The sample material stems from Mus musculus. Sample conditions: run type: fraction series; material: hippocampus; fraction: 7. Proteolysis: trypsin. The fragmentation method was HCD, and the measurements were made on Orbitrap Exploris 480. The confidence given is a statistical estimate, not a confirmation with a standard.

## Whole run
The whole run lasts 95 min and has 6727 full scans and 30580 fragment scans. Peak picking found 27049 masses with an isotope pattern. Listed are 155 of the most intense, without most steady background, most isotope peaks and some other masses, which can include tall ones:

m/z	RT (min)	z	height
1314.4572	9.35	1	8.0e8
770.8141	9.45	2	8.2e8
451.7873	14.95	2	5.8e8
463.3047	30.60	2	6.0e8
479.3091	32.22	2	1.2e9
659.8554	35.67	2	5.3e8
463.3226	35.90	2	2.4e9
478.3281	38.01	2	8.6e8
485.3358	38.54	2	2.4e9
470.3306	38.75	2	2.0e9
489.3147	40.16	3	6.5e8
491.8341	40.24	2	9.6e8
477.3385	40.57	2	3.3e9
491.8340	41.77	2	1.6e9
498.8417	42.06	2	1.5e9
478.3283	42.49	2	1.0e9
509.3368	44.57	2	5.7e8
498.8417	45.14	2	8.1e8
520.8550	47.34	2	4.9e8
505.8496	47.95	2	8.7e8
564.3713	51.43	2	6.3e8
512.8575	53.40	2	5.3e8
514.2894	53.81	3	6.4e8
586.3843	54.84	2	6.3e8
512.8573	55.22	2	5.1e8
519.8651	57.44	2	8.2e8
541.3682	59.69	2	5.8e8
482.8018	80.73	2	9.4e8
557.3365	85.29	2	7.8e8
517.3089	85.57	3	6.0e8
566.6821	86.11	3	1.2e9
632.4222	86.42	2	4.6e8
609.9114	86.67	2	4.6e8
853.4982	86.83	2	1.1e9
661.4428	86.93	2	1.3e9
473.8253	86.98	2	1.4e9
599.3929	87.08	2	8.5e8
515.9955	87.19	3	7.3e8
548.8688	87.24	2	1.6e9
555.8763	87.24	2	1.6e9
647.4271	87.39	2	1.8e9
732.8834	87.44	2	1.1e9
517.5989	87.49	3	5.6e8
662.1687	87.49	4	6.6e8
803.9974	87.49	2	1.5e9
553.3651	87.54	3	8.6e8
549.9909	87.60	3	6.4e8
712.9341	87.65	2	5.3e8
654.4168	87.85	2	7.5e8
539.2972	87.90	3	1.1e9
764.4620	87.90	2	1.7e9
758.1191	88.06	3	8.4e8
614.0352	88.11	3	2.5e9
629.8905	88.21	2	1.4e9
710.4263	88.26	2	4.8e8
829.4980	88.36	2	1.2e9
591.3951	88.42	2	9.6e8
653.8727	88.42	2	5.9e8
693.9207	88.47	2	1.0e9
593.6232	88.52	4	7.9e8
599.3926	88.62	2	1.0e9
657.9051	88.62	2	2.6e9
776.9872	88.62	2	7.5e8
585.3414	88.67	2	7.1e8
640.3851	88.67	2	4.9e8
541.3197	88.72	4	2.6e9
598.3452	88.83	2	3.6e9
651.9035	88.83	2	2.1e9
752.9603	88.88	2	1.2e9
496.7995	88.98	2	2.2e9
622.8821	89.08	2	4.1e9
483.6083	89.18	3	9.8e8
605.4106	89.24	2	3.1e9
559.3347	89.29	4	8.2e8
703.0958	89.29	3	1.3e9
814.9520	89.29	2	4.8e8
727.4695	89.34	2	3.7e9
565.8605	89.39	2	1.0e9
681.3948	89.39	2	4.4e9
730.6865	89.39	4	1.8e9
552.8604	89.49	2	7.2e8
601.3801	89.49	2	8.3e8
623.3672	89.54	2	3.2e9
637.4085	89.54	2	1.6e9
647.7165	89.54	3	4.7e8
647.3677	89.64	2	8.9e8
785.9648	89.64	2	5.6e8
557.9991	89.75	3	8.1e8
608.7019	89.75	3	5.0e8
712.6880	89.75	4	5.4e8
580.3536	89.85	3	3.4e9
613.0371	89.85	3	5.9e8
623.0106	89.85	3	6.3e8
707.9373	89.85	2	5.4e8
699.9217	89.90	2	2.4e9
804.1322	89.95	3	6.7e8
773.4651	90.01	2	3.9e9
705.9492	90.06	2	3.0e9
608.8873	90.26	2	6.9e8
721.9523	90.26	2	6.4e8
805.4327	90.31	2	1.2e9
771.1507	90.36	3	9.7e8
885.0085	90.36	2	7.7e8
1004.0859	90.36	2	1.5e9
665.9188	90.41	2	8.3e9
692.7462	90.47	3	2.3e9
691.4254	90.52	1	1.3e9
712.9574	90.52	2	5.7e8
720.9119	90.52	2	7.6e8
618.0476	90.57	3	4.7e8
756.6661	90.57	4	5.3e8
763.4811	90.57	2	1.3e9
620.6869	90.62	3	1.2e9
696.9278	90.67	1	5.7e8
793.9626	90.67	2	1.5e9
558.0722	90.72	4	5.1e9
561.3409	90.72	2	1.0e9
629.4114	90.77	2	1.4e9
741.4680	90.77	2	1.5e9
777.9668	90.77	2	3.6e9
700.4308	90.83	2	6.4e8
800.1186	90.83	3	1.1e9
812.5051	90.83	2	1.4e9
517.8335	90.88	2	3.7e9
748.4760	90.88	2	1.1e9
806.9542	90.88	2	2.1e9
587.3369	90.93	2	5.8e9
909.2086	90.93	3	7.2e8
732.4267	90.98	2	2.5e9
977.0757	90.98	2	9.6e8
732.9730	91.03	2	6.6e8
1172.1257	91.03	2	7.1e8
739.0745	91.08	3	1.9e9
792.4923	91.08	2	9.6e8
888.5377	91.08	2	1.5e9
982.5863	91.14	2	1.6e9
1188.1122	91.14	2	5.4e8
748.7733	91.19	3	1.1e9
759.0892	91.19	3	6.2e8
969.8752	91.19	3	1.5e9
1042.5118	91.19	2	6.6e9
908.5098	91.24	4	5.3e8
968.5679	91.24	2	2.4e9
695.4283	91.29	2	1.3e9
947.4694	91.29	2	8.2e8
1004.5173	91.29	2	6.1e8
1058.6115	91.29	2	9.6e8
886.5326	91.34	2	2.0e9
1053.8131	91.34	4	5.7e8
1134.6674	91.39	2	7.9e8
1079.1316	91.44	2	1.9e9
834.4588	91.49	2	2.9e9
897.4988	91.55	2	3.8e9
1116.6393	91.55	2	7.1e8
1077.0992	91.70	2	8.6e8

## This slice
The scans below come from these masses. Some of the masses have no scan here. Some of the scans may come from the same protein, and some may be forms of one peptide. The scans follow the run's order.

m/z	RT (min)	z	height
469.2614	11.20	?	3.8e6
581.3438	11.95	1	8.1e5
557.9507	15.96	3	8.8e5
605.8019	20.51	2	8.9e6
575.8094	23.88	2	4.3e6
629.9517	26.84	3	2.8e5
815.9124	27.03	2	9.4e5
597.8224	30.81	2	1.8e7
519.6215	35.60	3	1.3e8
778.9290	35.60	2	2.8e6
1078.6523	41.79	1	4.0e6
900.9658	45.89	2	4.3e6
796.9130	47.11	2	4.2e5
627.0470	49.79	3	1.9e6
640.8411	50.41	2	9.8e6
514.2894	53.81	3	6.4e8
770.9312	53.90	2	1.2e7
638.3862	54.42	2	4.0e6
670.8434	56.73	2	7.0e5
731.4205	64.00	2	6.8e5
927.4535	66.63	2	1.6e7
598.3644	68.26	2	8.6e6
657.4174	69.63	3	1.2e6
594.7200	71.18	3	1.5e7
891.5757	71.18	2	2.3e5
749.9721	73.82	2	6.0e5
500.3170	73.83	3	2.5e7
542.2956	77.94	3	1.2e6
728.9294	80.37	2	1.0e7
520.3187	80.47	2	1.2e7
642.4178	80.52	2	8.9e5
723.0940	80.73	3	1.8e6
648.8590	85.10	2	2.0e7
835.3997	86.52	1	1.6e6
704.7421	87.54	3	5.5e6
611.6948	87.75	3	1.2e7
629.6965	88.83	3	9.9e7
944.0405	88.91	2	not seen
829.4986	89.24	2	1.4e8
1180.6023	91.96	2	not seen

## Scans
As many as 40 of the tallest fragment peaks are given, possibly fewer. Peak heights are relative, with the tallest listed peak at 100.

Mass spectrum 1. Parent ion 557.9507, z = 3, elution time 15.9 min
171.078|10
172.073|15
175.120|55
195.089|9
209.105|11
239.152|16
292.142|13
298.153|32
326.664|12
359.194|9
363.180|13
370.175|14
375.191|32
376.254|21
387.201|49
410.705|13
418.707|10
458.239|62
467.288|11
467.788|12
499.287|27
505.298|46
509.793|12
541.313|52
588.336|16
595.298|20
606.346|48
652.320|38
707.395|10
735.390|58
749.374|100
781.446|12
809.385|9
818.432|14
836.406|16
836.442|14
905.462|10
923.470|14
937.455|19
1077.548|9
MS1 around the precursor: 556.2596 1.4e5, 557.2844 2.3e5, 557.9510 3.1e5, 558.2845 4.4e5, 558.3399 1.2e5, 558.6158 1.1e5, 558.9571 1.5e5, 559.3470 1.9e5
Fragment assignments:
175.12	y1
195.09	int GH
209.11	int HA
292.14	int PGH
298.15	y5++
326.66	y6++
363.18	int PGHA
370.18	y3-NH3
375.19	y7++
376.25	b1
387.20	y3
418.71	y8++
458.24	y4
505.30	b2
588.34	b3-H2O
595.30	y5
606.35	b3
652.32	y6
707.40	a4
735.39	b4
749.37	y7
818.43	b5-H2O
836.41	y8
836.44	b5
905.46	b6-H2O
923.47	b6
937.46	y9
1077.55	b8
Rank 1: (tmtpro)-AETETSPGHAPDR
Match probability: 0.99

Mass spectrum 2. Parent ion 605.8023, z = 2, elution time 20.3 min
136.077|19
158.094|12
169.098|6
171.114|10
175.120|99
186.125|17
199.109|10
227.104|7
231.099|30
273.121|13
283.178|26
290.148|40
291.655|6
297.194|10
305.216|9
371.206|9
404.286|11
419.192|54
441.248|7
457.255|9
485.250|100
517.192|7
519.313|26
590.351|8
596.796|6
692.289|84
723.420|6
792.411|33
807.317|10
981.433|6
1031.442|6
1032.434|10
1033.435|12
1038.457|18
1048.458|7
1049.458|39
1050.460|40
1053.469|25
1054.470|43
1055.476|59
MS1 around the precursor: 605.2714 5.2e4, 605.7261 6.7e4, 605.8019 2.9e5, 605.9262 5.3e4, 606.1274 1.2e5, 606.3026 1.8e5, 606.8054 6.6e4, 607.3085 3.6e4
Fragment assignments:
158.09	y1-NH3
175.12	y1
273.12	y2-NH3
290.15	y2
305.22	cleaved tag
404.29	b1
419.19	y3
517.19	y4-NH3
519.31	b2
590.35	b3
596.80	precursor-H2O++
692.29	y6
792.41	b5
807.32	y7
Rank 1: (tmtpro)-VDASDEDR
Match probability: 0.99

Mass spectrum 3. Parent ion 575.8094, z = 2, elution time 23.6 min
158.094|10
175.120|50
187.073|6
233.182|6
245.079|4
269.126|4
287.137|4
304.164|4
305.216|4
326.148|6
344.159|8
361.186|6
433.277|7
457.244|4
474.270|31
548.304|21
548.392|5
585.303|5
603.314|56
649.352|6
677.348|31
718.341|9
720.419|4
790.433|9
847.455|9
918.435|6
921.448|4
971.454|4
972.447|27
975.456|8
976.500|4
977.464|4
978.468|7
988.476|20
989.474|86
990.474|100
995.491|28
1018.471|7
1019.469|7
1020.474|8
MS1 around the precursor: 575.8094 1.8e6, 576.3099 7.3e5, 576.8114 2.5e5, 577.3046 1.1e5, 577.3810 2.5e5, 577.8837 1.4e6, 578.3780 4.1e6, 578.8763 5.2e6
Fragment assignments:
158.09	y1-NH3
175.12	y1
187.07	int GE
245.08	int DE
287.14	y2-NH3
304.16	y2
305.22	cleaved tag
344.16	y3-NH3
361.19	y3
433.28	b1
457.24	y4-NH3
474.27	y4
548.30	b2
585.30	y5-H2O
603.31	y5
649.35	a3
677.35	b3
718.34	y6
790.43	b4
847.46	b5
976.50	b6
Rank 1: (tmtpro)-QDELGER
Match probability: 0.99

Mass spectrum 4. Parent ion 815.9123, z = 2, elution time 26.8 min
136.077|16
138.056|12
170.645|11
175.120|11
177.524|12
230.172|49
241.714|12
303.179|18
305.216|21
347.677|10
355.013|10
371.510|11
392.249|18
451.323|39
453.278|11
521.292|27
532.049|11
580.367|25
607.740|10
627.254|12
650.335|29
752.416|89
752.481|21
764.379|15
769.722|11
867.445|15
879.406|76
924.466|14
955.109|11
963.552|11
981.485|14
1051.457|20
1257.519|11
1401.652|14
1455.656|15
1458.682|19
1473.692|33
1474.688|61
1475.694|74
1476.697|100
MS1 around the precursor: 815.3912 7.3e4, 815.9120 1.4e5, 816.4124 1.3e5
Fragment assignments:
305.22	cleaved tag
392.25	b1
451.32	y1
521.29	b2
580.37	y2
650.34	b3
752.42	y4
764.38	b5
867.45	y5
879.41	b6
924.47	y6
981.49	y7
1051.46	b8
Rank 1: (tmtpro)-SEEGGDGDEK(tmtpro)
Match probability: 0.99

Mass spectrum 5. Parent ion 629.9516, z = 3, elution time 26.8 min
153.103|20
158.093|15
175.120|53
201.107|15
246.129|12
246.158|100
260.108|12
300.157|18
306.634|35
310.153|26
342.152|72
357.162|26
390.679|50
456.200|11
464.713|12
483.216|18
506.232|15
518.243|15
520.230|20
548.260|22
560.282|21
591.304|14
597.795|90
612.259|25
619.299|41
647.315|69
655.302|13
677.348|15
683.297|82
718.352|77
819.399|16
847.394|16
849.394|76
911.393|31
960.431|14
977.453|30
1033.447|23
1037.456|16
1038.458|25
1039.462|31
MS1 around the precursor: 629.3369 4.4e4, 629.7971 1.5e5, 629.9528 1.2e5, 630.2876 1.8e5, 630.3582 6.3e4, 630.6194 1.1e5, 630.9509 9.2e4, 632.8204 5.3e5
Fragment assignments:
158.09	y1-NH3
175.12	y1
246.16	y2
260.11	int MQ
306.63	b4++
342.15	b5++
357.16	int PMQ
390.68	b6++
456.20	b7++
483.22	b3
520.23	b8++
548.26	b4-CH4SO
560.28	y5
612.26	b4
619.30	b5-CH4SO
647.32	y6
655.30	a5
683.30	b5
718.35	y7
847.39	b7-CH4SO
849.39	y8
911.39	b7
960.43	y9-NH3
977.45	y9
Rank 1: (ac)-M(ox)RHEAPMQMASAQDAR
Match probability: 0.99

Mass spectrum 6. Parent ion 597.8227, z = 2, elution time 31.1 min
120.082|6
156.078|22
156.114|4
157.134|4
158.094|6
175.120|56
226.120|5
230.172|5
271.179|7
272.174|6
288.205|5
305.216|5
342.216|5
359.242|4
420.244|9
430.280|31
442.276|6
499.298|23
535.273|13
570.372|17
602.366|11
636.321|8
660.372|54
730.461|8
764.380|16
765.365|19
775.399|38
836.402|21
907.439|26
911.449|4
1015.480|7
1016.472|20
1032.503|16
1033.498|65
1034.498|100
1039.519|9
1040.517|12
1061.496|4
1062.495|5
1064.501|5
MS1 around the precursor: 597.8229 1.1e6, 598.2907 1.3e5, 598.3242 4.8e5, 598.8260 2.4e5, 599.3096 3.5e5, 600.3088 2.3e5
Fragment assignments:
158.09	y1-NH3
175.12	y1
271.18	y2-NH3
288.21	y2
305.22	cleaved tag
342.22	y3-NH3
359.24	y3
420.24	b1
430.28	y4
535.27	b2
636.32	b3
660.37	y6
765.37	b4
775.40	y7
836.40	b5
907.44	b6
Rank 1: (tmtpro)-DDTEAAIR
Match probability: 0.99

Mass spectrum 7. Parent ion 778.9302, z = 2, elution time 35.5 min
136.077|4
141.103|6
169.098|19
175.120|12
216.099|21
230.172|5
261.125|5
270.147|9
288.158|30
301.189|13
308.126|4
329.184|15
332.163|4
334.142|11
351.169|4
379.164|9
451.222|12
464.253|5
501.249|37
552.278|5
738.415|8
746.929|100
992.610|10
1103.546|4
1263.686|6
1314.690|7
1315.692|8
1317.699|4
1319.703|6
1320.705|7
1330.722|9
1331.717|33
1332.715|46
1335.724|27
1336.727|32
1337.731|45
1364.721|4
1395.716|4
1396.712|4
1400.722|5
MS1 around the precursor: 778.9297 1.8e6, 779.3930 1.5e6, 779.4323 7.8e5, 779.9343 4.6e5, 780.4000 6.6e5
Fragment assignments:
136.08	Y immonium
175.12	y1
501.25	y3
746.93	precursor-CH4SO++
1364.72	b6-H2O
Rank 1: (tmtpro)-M(ox)K(tmtpro)GDYYR
Match probability: 0.90

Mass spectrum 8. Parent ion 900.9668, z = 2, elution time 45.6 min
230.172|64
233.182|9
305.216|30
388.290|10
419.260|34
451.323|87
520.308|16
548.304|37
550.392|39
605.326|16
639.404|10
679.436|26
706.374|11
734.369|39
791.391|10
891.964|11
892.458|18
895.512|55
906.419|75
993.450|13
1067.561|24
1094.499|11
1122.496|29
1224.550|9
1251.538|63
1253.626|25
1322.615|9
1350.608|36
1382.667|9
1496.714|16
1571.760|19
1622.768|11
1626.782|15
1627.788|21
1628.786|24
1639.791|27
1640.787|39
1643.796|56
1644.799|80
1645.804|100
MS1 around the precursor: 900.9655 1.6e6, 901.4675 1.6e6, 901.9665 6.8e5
Fragment assignments:
305.22	cleaved tag
419.26	b1
451.32	y1
520.31	a2
548.30	b2
550.39	y2
605.33	b3
679.44	y3
706.37	a4
734.37	b4
791.39	b5
891.96	precursor-H2O++
892.46	precursor-NH3++
895.51	y5
906.42	b6
993.45	b7
1067.56	y7
1094.50	a8
1122.50	b8
1251.54	b9
1253.63	y9
1322.62	a10
1350.61	b10
1382.67	y10
Rank 1: (tmtpro)-NEGEGDSEEVK(tmtpro)
Match probability: 0.99

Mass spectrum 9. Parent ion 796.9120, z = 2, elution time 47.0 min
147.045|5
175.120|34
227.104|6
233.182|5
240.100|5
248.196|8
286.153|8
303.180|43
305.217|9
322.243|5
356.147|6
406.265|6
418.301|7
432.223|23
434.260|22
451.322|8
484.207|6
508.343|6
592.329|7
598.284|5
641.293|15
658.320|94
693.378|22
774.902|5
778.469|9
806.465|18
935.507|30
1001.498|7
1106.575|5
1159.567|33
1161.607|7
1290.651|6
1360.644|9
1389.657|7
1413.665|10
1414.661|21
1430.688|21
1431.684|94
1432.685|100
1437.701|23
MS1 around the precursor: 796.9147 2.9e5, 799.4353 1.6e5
Fragment assignments:
175.12	y1
227.10	int EP
286.15	y2-NH3
303.18	y2
305.22	cleaved tag
356.15	int EPE
406.27	a1
432.22	y3
434.26	b1
484.21	int PEEQ
592.33	b3
641.29	y5-NH3
658.32	y5
693.38	b4
778.47	a5
806.47	b5
935.51	b6
1001.50	y8
1159.57	y10
1161.61	b8
1290.65	b9
Rank 1: (tmtpro)-EGTTLEPEEQR
Match probability: 0.99

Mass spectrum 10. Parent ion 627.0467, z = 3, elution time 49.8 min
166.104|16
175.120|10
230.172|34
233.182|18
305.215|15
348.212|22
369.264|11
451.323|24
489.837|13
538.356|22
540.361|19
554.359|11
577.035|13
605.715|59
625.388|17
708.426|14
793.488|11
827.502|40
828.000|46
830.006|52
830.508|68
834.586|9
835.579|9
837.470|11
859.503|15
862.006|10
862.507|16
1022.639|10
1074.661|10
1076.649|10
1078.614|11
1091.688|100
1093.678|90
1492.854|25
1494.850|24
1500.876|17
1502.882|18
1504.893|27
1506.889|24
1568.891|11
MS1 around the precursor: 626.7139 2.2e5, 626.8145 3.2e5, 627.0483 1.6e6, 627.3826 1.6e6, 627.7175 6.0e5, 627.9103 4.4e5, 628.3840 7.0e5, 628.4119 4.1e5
Fragment assignments:
305.22	cleaved tag
369.26	b1++
451.32	y1
489.84	b3++
538.36	y2
554.36	b4++
605.72	precursor-CH4SO+++
625.39	y3
708.43	y4-CH4SO
837.47	y5-CH4SO
1078.61	y7-CH4SO
Rank 1: (tmtpro)-K(tmtpro)LQEM(ox)SSK(tmtpro)
Match probability: 0.90

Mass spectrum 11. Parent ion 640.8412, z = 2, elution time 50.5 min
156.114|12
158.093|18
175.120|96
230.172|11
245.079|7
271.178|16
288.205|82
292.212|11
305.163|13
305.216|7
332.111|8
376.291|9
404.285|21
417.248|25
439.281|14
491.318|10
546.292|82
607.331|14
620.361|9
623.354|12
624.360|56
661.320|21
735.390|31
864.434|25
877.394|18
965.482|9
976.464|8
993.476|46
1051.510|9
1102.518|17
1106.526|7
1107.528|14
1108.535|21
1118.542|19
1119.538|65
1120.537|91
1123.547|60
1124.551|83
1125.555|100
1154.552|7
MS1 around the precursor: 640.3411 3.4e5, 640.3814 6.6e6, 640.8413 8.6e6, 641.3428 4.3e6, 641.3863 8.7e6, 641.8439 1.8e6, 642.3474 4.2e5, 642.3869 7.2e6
Fragment assignments:
158.09	y1-NH3
175.12	y1
245.08	int ED
271.18	y2-NH3
288.21	y2
305.22	cleaved tag
332.11	int SED
376.29	a1
404.29	b1
417.25	y3
491.32	b2
546.29	y4
620.36	b3
661.32	y5
735.39	b4
864.43	b5
877.39	y7
965.48	a6
993.48	b6
Rank 1: (tmtpro)-VSEDEELR
Match probability: 0.99

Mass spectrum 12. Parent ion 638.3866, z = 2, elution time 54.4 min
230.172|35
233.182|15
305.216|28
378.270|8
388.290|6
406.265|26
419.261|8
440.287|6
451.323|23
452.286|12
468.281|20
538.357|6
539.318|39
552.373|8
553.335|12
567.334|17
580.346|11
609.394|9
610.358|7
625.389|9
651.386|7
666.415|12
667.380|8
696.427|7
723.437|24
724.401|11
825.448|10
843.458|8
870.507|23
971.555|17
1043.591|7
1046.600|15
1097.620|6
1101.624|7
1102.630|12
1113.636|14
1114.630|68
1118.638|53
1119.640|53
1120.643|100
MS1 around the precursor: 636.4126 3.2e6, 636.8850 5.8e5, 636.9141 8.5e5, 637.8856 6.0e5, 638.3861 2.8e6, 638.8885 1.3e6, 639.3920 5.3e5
Fragment assignments:
305.22	cleaved tag
378.27	a1
406.27	b1
451.32	y1
552.37	y2
553.34	b2
609.39	y3
610.36	b3
666.42	y4
667.38	b4
723.44	y5
724.40	b5
825.45	b6
870.51	y6
Rank 1: (tmtpro)-TFGGGTK(tmtpro)
Match probability: 0.99

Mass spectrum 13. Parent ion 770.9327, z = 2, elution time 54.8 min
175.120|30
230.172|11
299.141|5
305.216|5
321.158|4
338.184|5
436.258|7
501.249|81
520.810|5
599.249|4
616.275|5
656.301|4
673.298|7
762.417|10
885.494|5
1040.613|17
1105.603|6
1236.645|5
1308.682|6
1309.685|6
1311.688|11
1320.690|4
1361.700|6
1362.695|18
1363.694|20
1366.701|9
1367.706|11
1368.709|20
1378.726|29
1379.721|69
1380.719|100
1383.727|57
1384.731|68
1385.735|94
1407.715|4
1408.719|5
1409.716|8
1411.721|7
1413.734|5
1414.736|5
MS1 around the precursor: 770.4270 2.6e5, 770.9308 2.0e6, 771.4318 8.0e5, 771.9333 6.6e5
Fragment assignments:
175.12	y1
305.22	cleaved tag
321.16	y2-NH3
338.18	y2
436.26	b1
501.25	y3
520.81	b4++
599.25	y4-NH3
616.28	y4
673.30	y5
762.42	precursor-NH3++
1040.61	b4
1105.60	y6
Rank 1: (tmtpro)-MK(tmtpro)GDYYR
Match probability: 0.99

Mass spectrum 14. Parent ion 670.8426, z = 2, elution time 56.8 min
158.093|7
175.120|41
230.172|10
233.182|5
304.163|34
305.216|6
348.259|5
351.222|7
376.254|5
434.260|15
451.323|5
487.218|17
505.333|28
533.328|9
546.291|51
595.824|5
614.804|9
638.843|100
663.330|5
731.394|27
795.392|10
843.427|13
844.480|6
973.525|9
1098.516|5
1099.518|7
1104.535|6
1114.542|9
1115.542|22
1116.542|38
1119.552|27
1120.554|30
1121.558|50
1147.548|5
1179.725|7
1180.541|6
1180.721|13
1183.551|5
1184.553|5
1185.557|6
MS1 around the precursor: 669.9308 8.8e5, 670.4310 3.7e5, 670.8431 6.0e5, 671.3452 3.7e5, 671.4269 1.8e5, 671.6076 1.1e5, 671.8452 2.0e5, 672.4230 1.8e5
Fragment assignments:
158.09	y1-NH3
175.12	y1
304.16	y2
305.22	cleaved tag
434.26	b1
505.33	a2
533.33	b2
546.29	y4
638.84	precursor-CH4SO++
731.39	b4-CH4SO
795.39	b4
843.43	y7-CH4SO
844.48	b5-CH4SO
973.53	b6-CH4SO
Rank 1: (tmtpro)-EVM(ox)DLEER
Match probability: 0.99

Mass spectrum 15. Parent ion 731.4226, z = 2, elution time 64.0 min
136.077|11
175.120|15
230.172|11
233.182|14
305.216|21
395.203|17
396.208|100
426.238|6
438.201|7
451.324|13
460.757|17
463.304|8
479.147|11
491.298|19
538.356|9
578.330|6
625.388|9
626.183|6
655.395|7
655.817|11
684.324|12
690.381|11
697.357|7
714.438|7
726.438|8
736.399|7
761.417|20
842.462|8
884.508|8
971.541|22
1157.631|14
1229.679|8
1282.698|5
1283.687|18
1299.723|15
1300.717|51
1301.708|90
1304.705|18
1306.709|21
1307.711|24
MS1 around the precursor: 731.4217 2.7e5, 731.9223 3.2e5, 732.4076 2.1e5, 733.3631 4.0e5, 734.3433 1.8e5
Fragment assignments:
305.22	cleaved tag
451.32	y1
463.30	a1
491.30	b1
538.36	y2
578.33	b2
625.39	y3
726.44	y4
736.40	b4
884.51	y6
971.54	y7
Rank 1: (tmtpro)-WSGTTSSK(tmtpro)
Match probability: 0.99

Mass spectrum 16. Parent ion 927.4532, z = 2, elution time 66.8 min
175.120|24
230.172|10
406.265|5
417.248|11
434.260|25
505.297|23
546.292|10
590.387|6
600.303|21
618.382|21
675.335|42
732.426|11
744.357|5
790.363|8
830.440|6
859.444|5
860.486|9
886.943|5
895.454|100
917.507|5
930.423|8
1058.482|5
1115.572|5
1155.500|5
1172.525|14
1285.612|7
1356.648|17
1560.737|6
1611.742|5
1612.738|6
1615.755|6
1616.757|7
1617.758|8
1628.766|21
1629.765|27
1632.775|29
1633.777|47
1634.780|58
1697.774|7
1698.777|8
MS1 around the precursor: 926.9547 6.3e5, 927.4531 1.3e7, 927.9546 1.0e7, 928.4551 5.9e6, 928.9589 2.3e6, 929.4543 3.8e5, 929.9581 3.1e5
Fragment assignments:
175.12	y1
406.27	a1
417.25	y3
434.26	b1
505.30	b2
546.29	y4
590.39	a3
618.38	b3
675.34	y5
732.43	b4
790.36	y6
860.49	b5
895.45	precursor-CH4SO++
917.51	b6
930.42	y8-CH4SO
1058.48	y9-CH4SO
1115.57	b8-CH4SO
1172.53	y10-CH4SO
1285.61	y11-CH4SO
1356.65	y12-CH4SO
Rank 1: (tmtpro)-EAINQGM(ox)DEELER
Match probability: 0.99

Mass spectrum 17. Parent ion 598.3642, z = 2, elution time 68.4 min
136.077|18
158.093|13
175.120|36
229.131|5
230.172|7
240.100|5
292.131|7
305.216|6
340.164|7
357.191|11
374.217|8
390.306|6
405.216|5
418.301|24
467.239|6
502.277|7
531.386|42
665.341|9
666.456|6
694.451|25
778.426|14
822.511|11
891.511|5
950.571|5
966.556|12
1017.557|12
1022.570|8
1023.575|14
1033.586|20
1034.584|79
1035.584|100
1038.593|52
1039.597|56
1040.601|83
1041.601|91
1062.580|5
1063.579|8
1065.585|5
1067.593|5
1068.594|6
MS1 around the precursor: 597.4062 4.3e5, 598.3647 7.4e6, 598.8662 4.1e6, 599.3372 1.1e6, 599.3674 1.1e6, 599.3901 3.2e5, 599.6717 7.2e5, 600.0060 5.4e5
Fragment assignments:
136.08	Y immonium
158.09	y1-NH3
175.12	y1
229.13	y2-NH3
305.22	cleaved tag
357.19	y3-NH3
374.22	y3
390.31	a1
405.22	int LYQ
418.30	b1
502.28	y4
531.39	b2
665.34	y5
666.46	a3
694.45	b3
778.43	y6
822.51	b4
950.57	b5
Rank 1: (tmtpro)-LLYQQAR
Match probability: 0.99

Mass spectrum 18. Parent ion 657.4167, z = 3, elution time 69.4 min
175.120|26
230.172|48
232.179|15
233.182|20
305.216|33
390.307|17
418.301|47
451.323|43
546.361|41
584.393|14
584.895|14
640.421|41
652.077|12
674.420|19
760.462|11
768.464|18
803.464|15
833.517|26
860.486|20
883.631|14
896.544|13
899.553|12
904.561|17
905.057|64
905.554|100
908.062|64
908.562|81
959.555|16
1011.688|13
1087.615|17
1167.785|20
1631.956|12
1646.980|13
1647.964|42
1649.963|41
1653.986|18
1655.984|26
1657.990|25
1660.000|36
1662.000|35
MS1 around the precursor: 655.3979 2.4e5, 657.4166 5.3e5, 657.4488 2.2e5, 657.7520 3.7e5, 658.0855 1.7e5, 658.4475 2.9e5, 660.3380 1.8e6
Fragment assignments:
305.22	cleaved tag
390.31	a1
418.30	b1
451.32	y1
546.36	b2
584.39	y5++
584.90	y5++ iso1
674.42	b3
760.46	b8++
768.46	y8-NH3++
803.46	b4
860.49	b5
883.63	y2
959.56	b6
1011.69	y3
1087.62	b7
1167.79	y5
Rank 1: (tmtpro)-LQQEGVQK(tmtpro)K(tmtpro)
Match probability: 0.99

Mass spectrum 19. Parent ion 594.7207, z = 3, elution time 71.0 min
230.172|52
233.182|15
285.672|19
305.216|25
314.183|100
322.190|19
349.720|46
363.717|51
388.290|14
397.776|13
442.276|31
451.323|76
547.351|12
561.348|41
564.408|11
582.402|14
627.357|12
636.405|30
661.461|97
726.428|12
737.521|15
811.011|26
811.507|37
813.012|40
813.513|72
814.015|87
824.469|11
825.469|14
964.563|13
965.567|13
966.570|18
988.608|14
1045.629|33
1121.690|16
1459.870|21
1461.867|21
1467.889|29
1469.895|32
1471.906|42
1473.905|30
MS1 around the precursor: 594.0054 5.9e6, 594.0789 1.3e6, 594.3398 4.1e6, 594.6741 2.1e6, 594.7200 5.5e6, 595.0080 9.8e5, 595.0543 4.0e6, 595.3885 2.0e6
Fragment assignments:
305.22	cleaved tag
397.78	b2++
451.32	y1
561.35	b5++
564.41	y2
661.46	y3
737.52	b1
988.61	y6
1045.63	y7
1121.69	b5
Rank 1: (tmtpro)-K(tmtpro)GPTEPLK(tmtpro)
Match probability: 0.99

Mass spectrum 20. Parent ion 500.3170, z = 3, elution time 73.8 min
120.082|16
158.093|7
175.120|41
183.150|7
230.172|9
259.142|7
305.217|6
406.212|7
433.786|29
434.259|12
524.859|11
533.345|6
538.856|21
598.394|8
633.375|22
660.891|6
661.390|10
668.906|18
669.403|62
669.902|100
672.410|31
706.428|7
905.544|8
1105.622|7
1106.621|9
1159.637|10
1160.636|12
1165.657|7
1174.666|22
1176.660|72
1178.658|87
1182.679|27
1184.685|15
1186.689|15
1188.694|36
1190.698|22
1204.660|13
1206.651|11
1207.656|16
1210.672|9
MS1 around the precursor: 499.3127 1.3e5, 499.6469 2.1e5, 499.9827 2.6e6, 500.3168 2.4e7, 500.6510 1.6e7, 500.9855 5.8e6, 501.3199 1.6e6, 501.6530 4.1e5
Fragment assignments:
120.08	F immonium
158.09	y1-NH3
175.12	y1
259.14	y2-NH3
305.22	cleaved tag
406.21	y3-NH3
433.79	b2++
434.26	b1
533.35	y6++
538.86	b4++
633.38	y5
Rank 1: (tmtpro)-EK(tmtpro)PLFTR
Match probability: 0.99

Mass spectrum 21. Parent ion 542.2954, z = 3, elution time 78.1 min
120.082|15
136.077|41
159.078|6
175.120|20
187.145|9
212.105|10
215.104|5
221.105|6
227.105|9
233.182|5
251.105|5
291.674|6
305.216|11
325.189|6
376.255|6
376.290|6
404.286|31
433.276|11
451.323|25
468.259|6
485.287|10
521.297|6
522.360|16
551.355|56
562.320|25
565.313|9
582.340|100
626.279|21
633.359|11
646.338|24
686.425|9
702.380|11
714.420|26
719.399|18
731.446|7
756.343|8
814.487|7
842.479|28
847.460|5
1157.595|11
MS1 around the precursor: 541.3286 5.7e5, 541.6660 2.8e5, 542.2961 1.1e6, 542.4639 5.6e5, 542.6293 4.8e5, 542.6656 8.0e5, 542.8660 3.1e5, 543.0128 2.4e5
Fragment assignments:
120.08	F immonium
136.08	Y immonium
175.12	y1
305.22	cleaved tag
325.19	int PNL
376.29	a1
404.29	b1
485.29	y4-CH4SO
551.36	b2
582.34	y5-CH4SO
646.34	y5
686.43	a3
714.42	b3
719.40	y6-CH4SO
814.49	a4
842.48	b4
847.46	y7-CH4SO
1157.60	y9-CH4SO
Rank 1: (tmtpro)-VFYQHPNLM(ox)R
Match probability: 0.99

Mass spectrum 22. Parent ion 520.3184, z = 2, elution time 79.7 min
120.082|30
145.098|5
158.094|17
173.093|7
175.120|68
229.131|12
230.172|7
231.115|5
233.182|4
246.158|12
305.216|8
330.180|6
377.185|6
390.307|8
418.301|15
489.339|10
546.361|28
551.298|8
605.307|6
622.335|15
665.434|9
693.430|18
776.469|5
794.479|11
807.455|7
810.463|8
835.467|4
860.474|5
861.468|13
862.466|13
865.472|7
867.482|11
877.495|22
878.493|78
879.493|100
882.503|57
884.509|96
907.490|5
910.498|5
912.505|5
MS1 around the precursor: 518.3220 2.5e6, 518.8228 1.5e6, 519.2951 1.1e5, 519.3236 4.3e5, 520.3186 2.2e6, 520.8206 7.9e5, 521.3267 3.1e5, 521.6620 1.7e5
Fragment assignments:
120.08	F immonium
158.09	y1-NH3
175.12	y1
229.13	y2-NH3
246.16	y2
305.22	cleaved tag
330.18	y3-NH3
377.19	int AGFT
390.31	a1
418.30	b1
489.34	b2
546.36	b3
551.30	y5
605.31	y6-NH3
622.34	y6
665.43	a4
693.43	b4
776.47	b5-H2O
794.48	b5
Rank 1: (tmtpro)-LAGFTAR
Match probability: 0.99

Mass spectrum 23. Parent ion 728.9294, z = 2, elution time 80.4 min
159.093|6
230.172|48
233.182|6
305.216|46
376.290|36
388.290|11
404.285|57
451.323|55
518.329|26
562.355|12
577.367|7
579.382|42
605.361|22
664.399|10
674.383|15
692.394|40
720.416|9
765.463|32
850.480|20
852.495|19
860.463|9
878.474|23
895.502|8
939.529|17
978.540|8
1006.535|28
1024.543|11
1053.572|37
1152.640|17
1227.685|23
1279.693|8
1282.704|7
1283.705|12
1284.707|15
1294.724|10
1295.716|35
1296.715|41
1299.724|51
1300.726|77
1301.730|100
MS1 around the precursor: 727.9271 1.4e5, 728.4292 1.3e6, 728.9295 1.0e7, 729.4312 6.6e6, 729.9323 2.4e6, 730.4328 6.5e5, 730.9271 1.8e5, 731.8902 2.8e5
Fragment assignments:
159.09	W immonium
305.22	cleaved tag
376.29	a1
404.29	b1
451.32	y1
518.33	b2
562.36	y2-NH3
577.37	a3
579.38	y2
605.36	b3
664.40	a4
674.38	b4-H2O
692.39	b4
720.42	precursor-NH3++
765.46	y3
850.48	a5
852.50	y4
860.46	b5-H2O
878.47	b5
939.53	y5
978.54	a6
1006.54	b6
1053.57	y6
Rank 1: (tmtpro)-VNSSWQK(tmtpro)
Match probability: 0.99

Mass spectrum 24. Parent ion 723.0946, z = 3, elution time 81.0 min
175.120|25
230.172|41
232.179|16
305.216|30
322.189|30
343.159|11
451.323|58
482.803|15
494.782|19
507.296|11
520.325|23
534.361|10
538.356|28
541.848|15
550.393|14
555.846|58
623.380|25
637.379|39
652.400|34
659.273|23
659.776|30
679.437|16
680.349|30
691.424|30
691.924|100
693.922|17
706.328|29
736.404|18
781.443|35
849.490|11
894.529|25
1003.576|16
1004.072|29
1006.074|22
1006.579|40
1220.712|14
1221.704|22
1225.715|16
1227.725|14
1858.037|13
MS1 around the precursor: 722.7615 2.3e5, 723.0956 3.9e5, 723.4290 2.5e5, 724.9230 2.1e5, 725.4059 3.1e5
Fragment assignments:
305.22	cleaved tag
451.32	y1
520.33	b5++
538.36	y2
555.85	b6++
637.38	b7++
652.40	y3
693.92	b8++
781.44	y4
894.53	y5
Rank 1: (tmtpro)-K(tmtpro)GASSAYLENSK(tmtpro)
Match probability: 0.99

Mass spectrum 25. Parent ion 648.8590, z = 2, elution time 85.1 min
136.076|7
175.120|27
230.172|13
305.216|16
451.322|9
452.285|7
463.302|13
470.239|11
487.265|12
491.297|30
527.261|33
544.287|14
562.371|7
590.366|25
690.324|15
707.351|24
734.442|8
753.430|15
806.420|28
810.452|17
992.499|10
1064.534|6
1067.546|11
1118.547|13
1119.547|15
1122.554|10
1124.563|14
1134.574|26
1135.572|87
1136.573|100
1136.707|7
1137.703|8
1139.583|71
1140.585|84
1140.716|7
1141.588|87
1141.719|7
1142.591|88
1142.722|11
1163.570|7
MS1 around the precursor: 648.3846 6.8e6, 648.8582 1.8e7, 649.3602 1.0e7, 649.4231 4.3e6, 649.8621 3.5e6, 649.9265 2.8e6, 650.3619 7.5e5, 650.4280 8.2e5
Fragment assignments:
136.08	Y immonium
175.12	y1
305.22	cleaved tag
463.30	a1
470.24	y5-NH3
487.27	y5
491.30	b1
527.26	y6-NH3
544.29	y6
562.37	a2
590.37	b2
690.32	y7-NH3
707.35	y7
753.43	b3
806.42	y8
810.45	b4
Rank 1: (tmtpro)-WVYGPGGTR
Match probability: 0.99

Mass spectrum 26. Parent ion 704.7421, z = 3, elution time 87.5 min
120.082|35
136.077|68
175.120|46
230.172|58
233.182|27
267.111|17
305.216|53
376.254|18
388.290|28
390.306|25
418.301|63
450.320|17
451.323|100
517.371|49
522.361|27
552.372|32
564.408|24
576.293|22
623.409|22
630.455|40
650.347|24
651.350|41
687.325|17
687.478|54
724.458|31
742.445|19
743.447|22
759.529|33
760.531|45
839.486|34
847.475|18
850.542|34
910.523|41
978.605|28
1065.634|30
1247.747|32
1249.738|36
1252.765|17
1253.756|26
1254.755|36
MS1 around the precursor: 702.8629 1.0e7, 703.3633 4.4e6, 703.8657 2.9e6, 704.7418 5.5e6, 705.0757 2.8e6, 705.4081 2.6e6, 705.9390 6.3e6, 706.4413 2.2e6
Fragment assignments:
136.08	Y immonium
305.22	cleaved tag
390.31	a1
418.30	b1
451.32	y1
517.37	b2
552.37	y2
623.41	y3
630.46	b3
687.48	b4
724.46	y4
839.49	y5
850.54	b5
910.52	y6
978.61	b6
1065.63	b7
Rank 1: (tmtpro)-IVIGYQSHADTATK(tmtpro)
Match probability: 0.99

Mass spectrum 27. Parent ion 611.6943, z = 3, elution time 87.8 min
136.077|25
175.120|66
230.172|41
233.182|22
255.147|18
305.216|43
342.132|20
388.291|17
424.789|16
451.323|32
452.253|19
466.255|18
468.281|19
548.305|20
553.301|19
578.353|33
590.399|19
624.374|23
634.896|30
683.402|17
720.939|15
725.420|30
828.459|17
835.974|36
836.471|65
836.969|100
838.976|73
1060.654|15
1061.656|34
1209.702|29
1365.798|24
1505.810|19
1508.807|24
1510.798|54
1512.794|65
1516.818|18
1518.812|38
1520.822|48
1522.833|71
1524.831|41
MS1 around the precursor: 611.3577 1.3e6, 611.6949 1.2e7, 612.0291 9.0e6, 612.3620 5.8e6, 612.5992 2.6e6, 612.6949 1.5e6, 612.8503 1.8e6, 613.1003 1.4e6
Fragment assignments:
136.08	Y immonium
175.12	y1
305.22	cleaved tag
424.79	y4++
468.28	b1
590.40	y2-NH3
624.37	b3
683.40	y9++
725.42	b4
1209.70	y7
1365.80	y9
Rank 1: (tmtpro)-YGVTMEQIK(tmtpro)R
Match probability: 0.99

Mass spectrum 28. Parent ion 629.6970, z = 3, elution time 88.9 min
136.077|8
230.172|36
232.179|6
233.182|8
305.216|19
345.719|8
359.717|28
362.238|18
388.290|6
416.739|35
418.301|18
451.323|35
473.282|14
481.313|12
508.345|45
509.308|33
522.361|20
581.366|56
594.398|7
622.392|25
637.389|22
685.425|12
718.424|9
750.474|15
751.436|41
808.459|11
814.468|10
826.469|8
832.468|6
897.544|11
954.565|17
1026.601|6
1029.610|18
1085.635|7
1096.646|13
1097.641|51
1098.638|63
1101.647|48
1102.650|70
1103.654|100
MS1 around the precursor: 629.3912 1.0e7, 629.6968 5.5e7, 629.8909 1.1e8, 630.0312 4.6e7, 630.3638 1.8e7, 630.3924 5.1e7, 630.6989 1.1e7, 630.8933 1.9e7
Fragment assignments:
136.08	Y immonium
305.22	cleaved tag
359.72	b3++
416.74	b4++
418.30	b1
451.32	y1
473.28	b5++
522.36	y2
581.37	b2
685.43	y3
718.42	b3
814.47	y4
832.47	b4
Rank 1: (tmtpro)-LYHNLQEYAK(tmtpro)
Match probability: 0.99

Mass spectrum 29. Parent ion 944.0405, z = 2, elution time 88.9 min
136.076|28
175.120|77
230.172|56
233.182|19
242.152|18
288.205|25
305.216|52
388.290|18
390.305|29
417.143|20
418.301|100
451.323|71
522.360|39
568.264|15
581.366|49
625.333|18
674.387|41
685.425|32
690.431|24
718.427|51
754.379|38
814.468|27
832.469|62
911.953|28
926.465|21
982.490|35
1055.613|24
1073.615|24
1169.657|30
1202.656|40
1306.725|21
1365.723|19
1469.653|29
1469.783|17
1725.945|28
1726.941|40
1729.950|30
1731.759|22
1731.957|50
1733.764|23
The same neutral mass as scan 28, at another charge and at about the same time. Recurring here: scan 28's b1, b2, b3, b4, y1, y2, y3 and y4.
Fragment assignments:
136.08	Y immonium
242.15	int LQ
305.22	cleaved tag
390.31	a1
418.30	b1
451.32	y1
522.36	y2
581.37	b2
685.43	y3
690.43	a3
718.43	b3
814.47	y4
832.47	b4
1055.61	y6
1073.62	b6
1169.66	y7
1202.66	b7
1306.73	y8
1365.72	b8
1469.78	y9
Rank 1: (tmtpro)-LYHNLQEYAK(tmtpro)
Match probability: 0.99

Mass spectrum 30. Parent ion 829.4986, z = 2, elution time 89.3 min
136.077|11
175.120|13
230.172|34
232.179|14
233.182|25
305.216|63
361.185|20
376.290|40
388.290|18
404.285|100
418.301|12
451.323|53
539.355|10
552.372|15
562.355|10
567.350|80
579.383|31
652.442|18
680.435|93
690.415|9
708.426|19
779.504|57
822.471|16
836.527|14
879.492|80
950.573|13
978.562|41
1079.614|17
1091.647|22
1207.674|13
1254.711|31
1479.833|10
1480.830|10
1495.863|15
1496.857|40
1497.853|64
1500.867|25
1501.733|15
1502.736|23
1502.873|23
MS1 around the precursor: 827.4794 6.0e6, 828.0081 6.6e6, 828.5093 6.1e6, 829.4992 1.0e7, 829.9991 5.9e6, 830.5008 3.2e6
Fragment assignments:
136.08	Y immonium
305.22	cleaved tag
376.29	a1
404.29	b1
451.32	y1
539.36	a2
562.36	y2-NH3
567.35	b2
579.38	y2
652.44	a3
680.44	b3
690.42	y3-H2O
708.43	y3
779.50	b4
822.47	y4
836.53	b5
879.49	y5
950.57	b6
978.56	y6
1079.61	b7
1091.65	y7
1207.67	b8
1254.71	y8
Rank 1: (tmtpro)-VYLVGNEQK(tmtpro)
Match probability: 0.99

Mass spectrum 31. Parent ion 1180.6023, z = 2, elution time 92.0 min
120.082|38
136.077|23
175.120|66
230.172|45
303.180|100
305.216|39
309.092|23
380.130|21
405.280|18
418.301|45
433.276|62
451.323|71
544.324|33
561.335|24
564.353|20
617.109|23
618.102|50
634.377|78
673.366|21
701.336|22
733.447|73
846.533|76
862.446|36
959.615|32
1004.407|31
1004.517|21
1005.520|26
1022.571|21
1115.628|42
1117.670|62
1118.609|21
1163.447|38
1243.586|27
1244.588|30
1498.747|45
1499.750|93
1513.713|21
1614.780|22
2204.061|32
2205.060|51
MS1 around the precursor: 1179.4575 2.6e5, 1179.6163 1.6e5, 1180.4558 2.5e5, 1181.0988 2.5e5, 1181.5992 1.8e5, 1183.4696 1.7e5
Fragment assignments:
120.08	F immonium
136.08	Y immonium
175.12	y1
305.22	cleaved tag
405.28	a1
433.28	b1
544.32	y5
561.34	b2
673.37	y6
862.45	b4
1004.52	b6
1005.52	b6 iso1
1243.59	y10
1244.59	y10 iso1
1498.75	y13
Rank 1: (tmtpro)-QQWDAAIYFMEEALQGR
Match probability: 0.90

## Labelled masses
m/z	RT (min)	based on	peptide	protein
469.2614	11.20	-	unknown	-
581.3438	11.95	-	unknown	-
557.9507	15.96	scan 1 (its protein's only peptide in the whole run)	(tmtpro)-AETETSPGHAPDR	Tmem51 (rests on one peptide)
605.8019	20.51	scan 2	(tmtpro)-VDASDEDR	Synj1
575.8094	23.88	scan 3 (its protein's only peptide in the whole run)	(tmtpro)-QDELGER	Sf3b3 (rests on one peptide)
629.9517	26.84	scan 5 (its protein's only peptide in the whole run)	(ac)-M(ox)RHEAPMQMASAQDAR	Rab3c (rests on one peptide)
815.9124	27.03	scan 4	(tmtpro)-SEEGGDGDEK(tmtpro)	Atp2b1
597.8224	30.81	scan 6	(tmtpro)-DDTEAAIR	Nefm
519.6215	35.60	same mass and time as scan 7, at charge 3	(tmtpro)-M(ox)K(tmtpro)GDYYR	Ywhah (or a close relative)
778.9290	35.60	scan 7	(tmtpro)-M(ox)K(tmtpro)GDYYR	Ywhah (or a close relative)
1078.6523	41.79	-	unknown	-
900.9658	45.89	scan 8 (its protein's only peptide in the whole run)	(tmtpro)-NEGEGDSEEVK(tmtpro)	Zmpste24 (rests on one peptide)
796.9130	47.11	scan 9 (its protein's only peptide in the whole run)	(tmtpro)-EGTTLEPEEQR	Taok2 (rests on one peptide)
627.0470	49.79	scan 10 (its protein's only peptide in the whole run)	(tmtpro)-K(tmtpro)LQEM(ox)SSK(tmtpro)	Fasn (rests on one peptide)
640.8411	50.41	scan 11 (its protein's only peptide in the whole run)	(tmtpro)-VSEDEELR	Tdrkh (rests on one peptide)
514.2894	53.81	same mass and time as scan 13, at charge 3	(tmtpro)-MK(tmtpro)GDYYR	Ywhah (or a close relative)
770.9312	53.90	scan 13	(tmtpro)-MK(tmtpro)GDYYR	Ywhah (or a close relative)
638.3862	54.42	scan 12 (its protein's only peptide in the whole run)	(tmtpro)-TFGGGTK(tmtpro)	Anti-CEA 79 single chain Fv (Q921A6) (or a close relative) (rests on one peptide)
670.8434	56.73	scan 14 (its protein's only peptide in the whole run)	(tmtpro)-EVM(ox)DLEER	Mapk8 (rests on one peptide)
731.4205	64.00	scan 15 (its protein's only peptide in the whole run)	(tmtpro)-WSGTTSSK(tmtpro)	Mre11 (rests on one peptide)
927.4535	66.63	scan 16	(tmtpro)-EAINQGM(ox)DEELER	Pdhb
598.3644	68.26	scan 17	(tmtpro)-LLYQQAR	Ryr2
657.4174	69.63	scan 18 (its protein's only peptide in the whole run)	(tmtpro)-LQQEGVQK(tmtpro)K(tmtpro)	Ktn1 (rests on one peptide)
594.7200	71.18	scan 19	(tmtpro)-K(tmtpro)GPTEPLK(tmtpro)	Plpbp
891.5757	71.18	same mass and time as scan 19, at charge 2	(tmtpro)-K(tmtpro)GPTEPLK(tmtpro)	Plpbp
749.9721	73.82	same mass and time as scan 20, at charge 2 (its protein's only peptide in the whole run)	(tmtpro)-EK(tmtpro)PLFTR	Magi2 (rests on one peptide)
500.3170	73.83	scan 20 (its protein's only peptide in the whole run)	(tmtpro)-EK(tmtpro)PLFTR	Magi2 (rests on one peptide)
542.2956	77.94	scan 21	(tmtpro)-VFYQHPNLM(ox)R	Ryr2 (or a close relative)
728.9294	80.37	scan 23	(tmtpro)-VNSSWQK(tmtpro)	Plpbp
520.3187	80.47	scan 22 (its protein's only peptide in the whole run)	(tmtpro)-LAGFTAR	Abcd3 (rests on one peptide)
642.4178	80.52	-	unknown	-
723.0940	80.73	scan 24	(tmtpro)-K(tmtpro)GASSAYLENSK(tmtpro)	Ube3a
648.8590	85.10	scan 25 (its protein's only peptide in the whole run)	(tmtpro)-WVYGPGGTR	Dctn3 (rests on one peptide)
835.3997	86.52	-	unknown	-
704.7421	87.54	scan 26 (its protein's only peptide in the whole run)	(tmtpro)-IVIGYQSHADTATK(tmtpro)	Eif4e (rests on one peptide)
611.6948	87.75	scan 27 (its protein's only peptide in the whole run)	(tmtpro)-YGVTMEQIK(tmtpro)R	Lysmd1 (or a close relative) (rests on one peptide)
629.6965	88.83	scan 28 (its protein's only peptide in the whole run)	(tmtpro)-LYHNLQEYAK(tmtpro)	Asphd2 (rests on one peptide)
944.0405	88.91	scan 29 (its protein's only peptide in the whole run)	(tmtpro)-LYHNLQEYAK(tmtpro)	Asphd2 (rests on one peptide)
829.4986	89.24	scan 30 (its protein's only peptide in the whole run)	(tmtpro)-VYLVGNEQK(tmtpro)	Rgs14 (rests on one peptide)
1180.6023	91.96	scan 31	(tmtpro)-QQWDAAIYFMEEALQGR	Opa1

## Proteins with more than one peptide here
- Scans 17 and 21: 2 peptides of Ryanodine receptor 2 (Ryr2, E9Q401). These scans cover residues 2153-2162 and 3723-3729 of its 4966 residues. 1 of the peptides could also come from a close relative.
- Scans 19 and 23: 2 peptides of Pyridoxal phosphate homeostasis protein (Plpbp, Q9Z2Y8). These scans cover residues 126-140 of its 274 residues.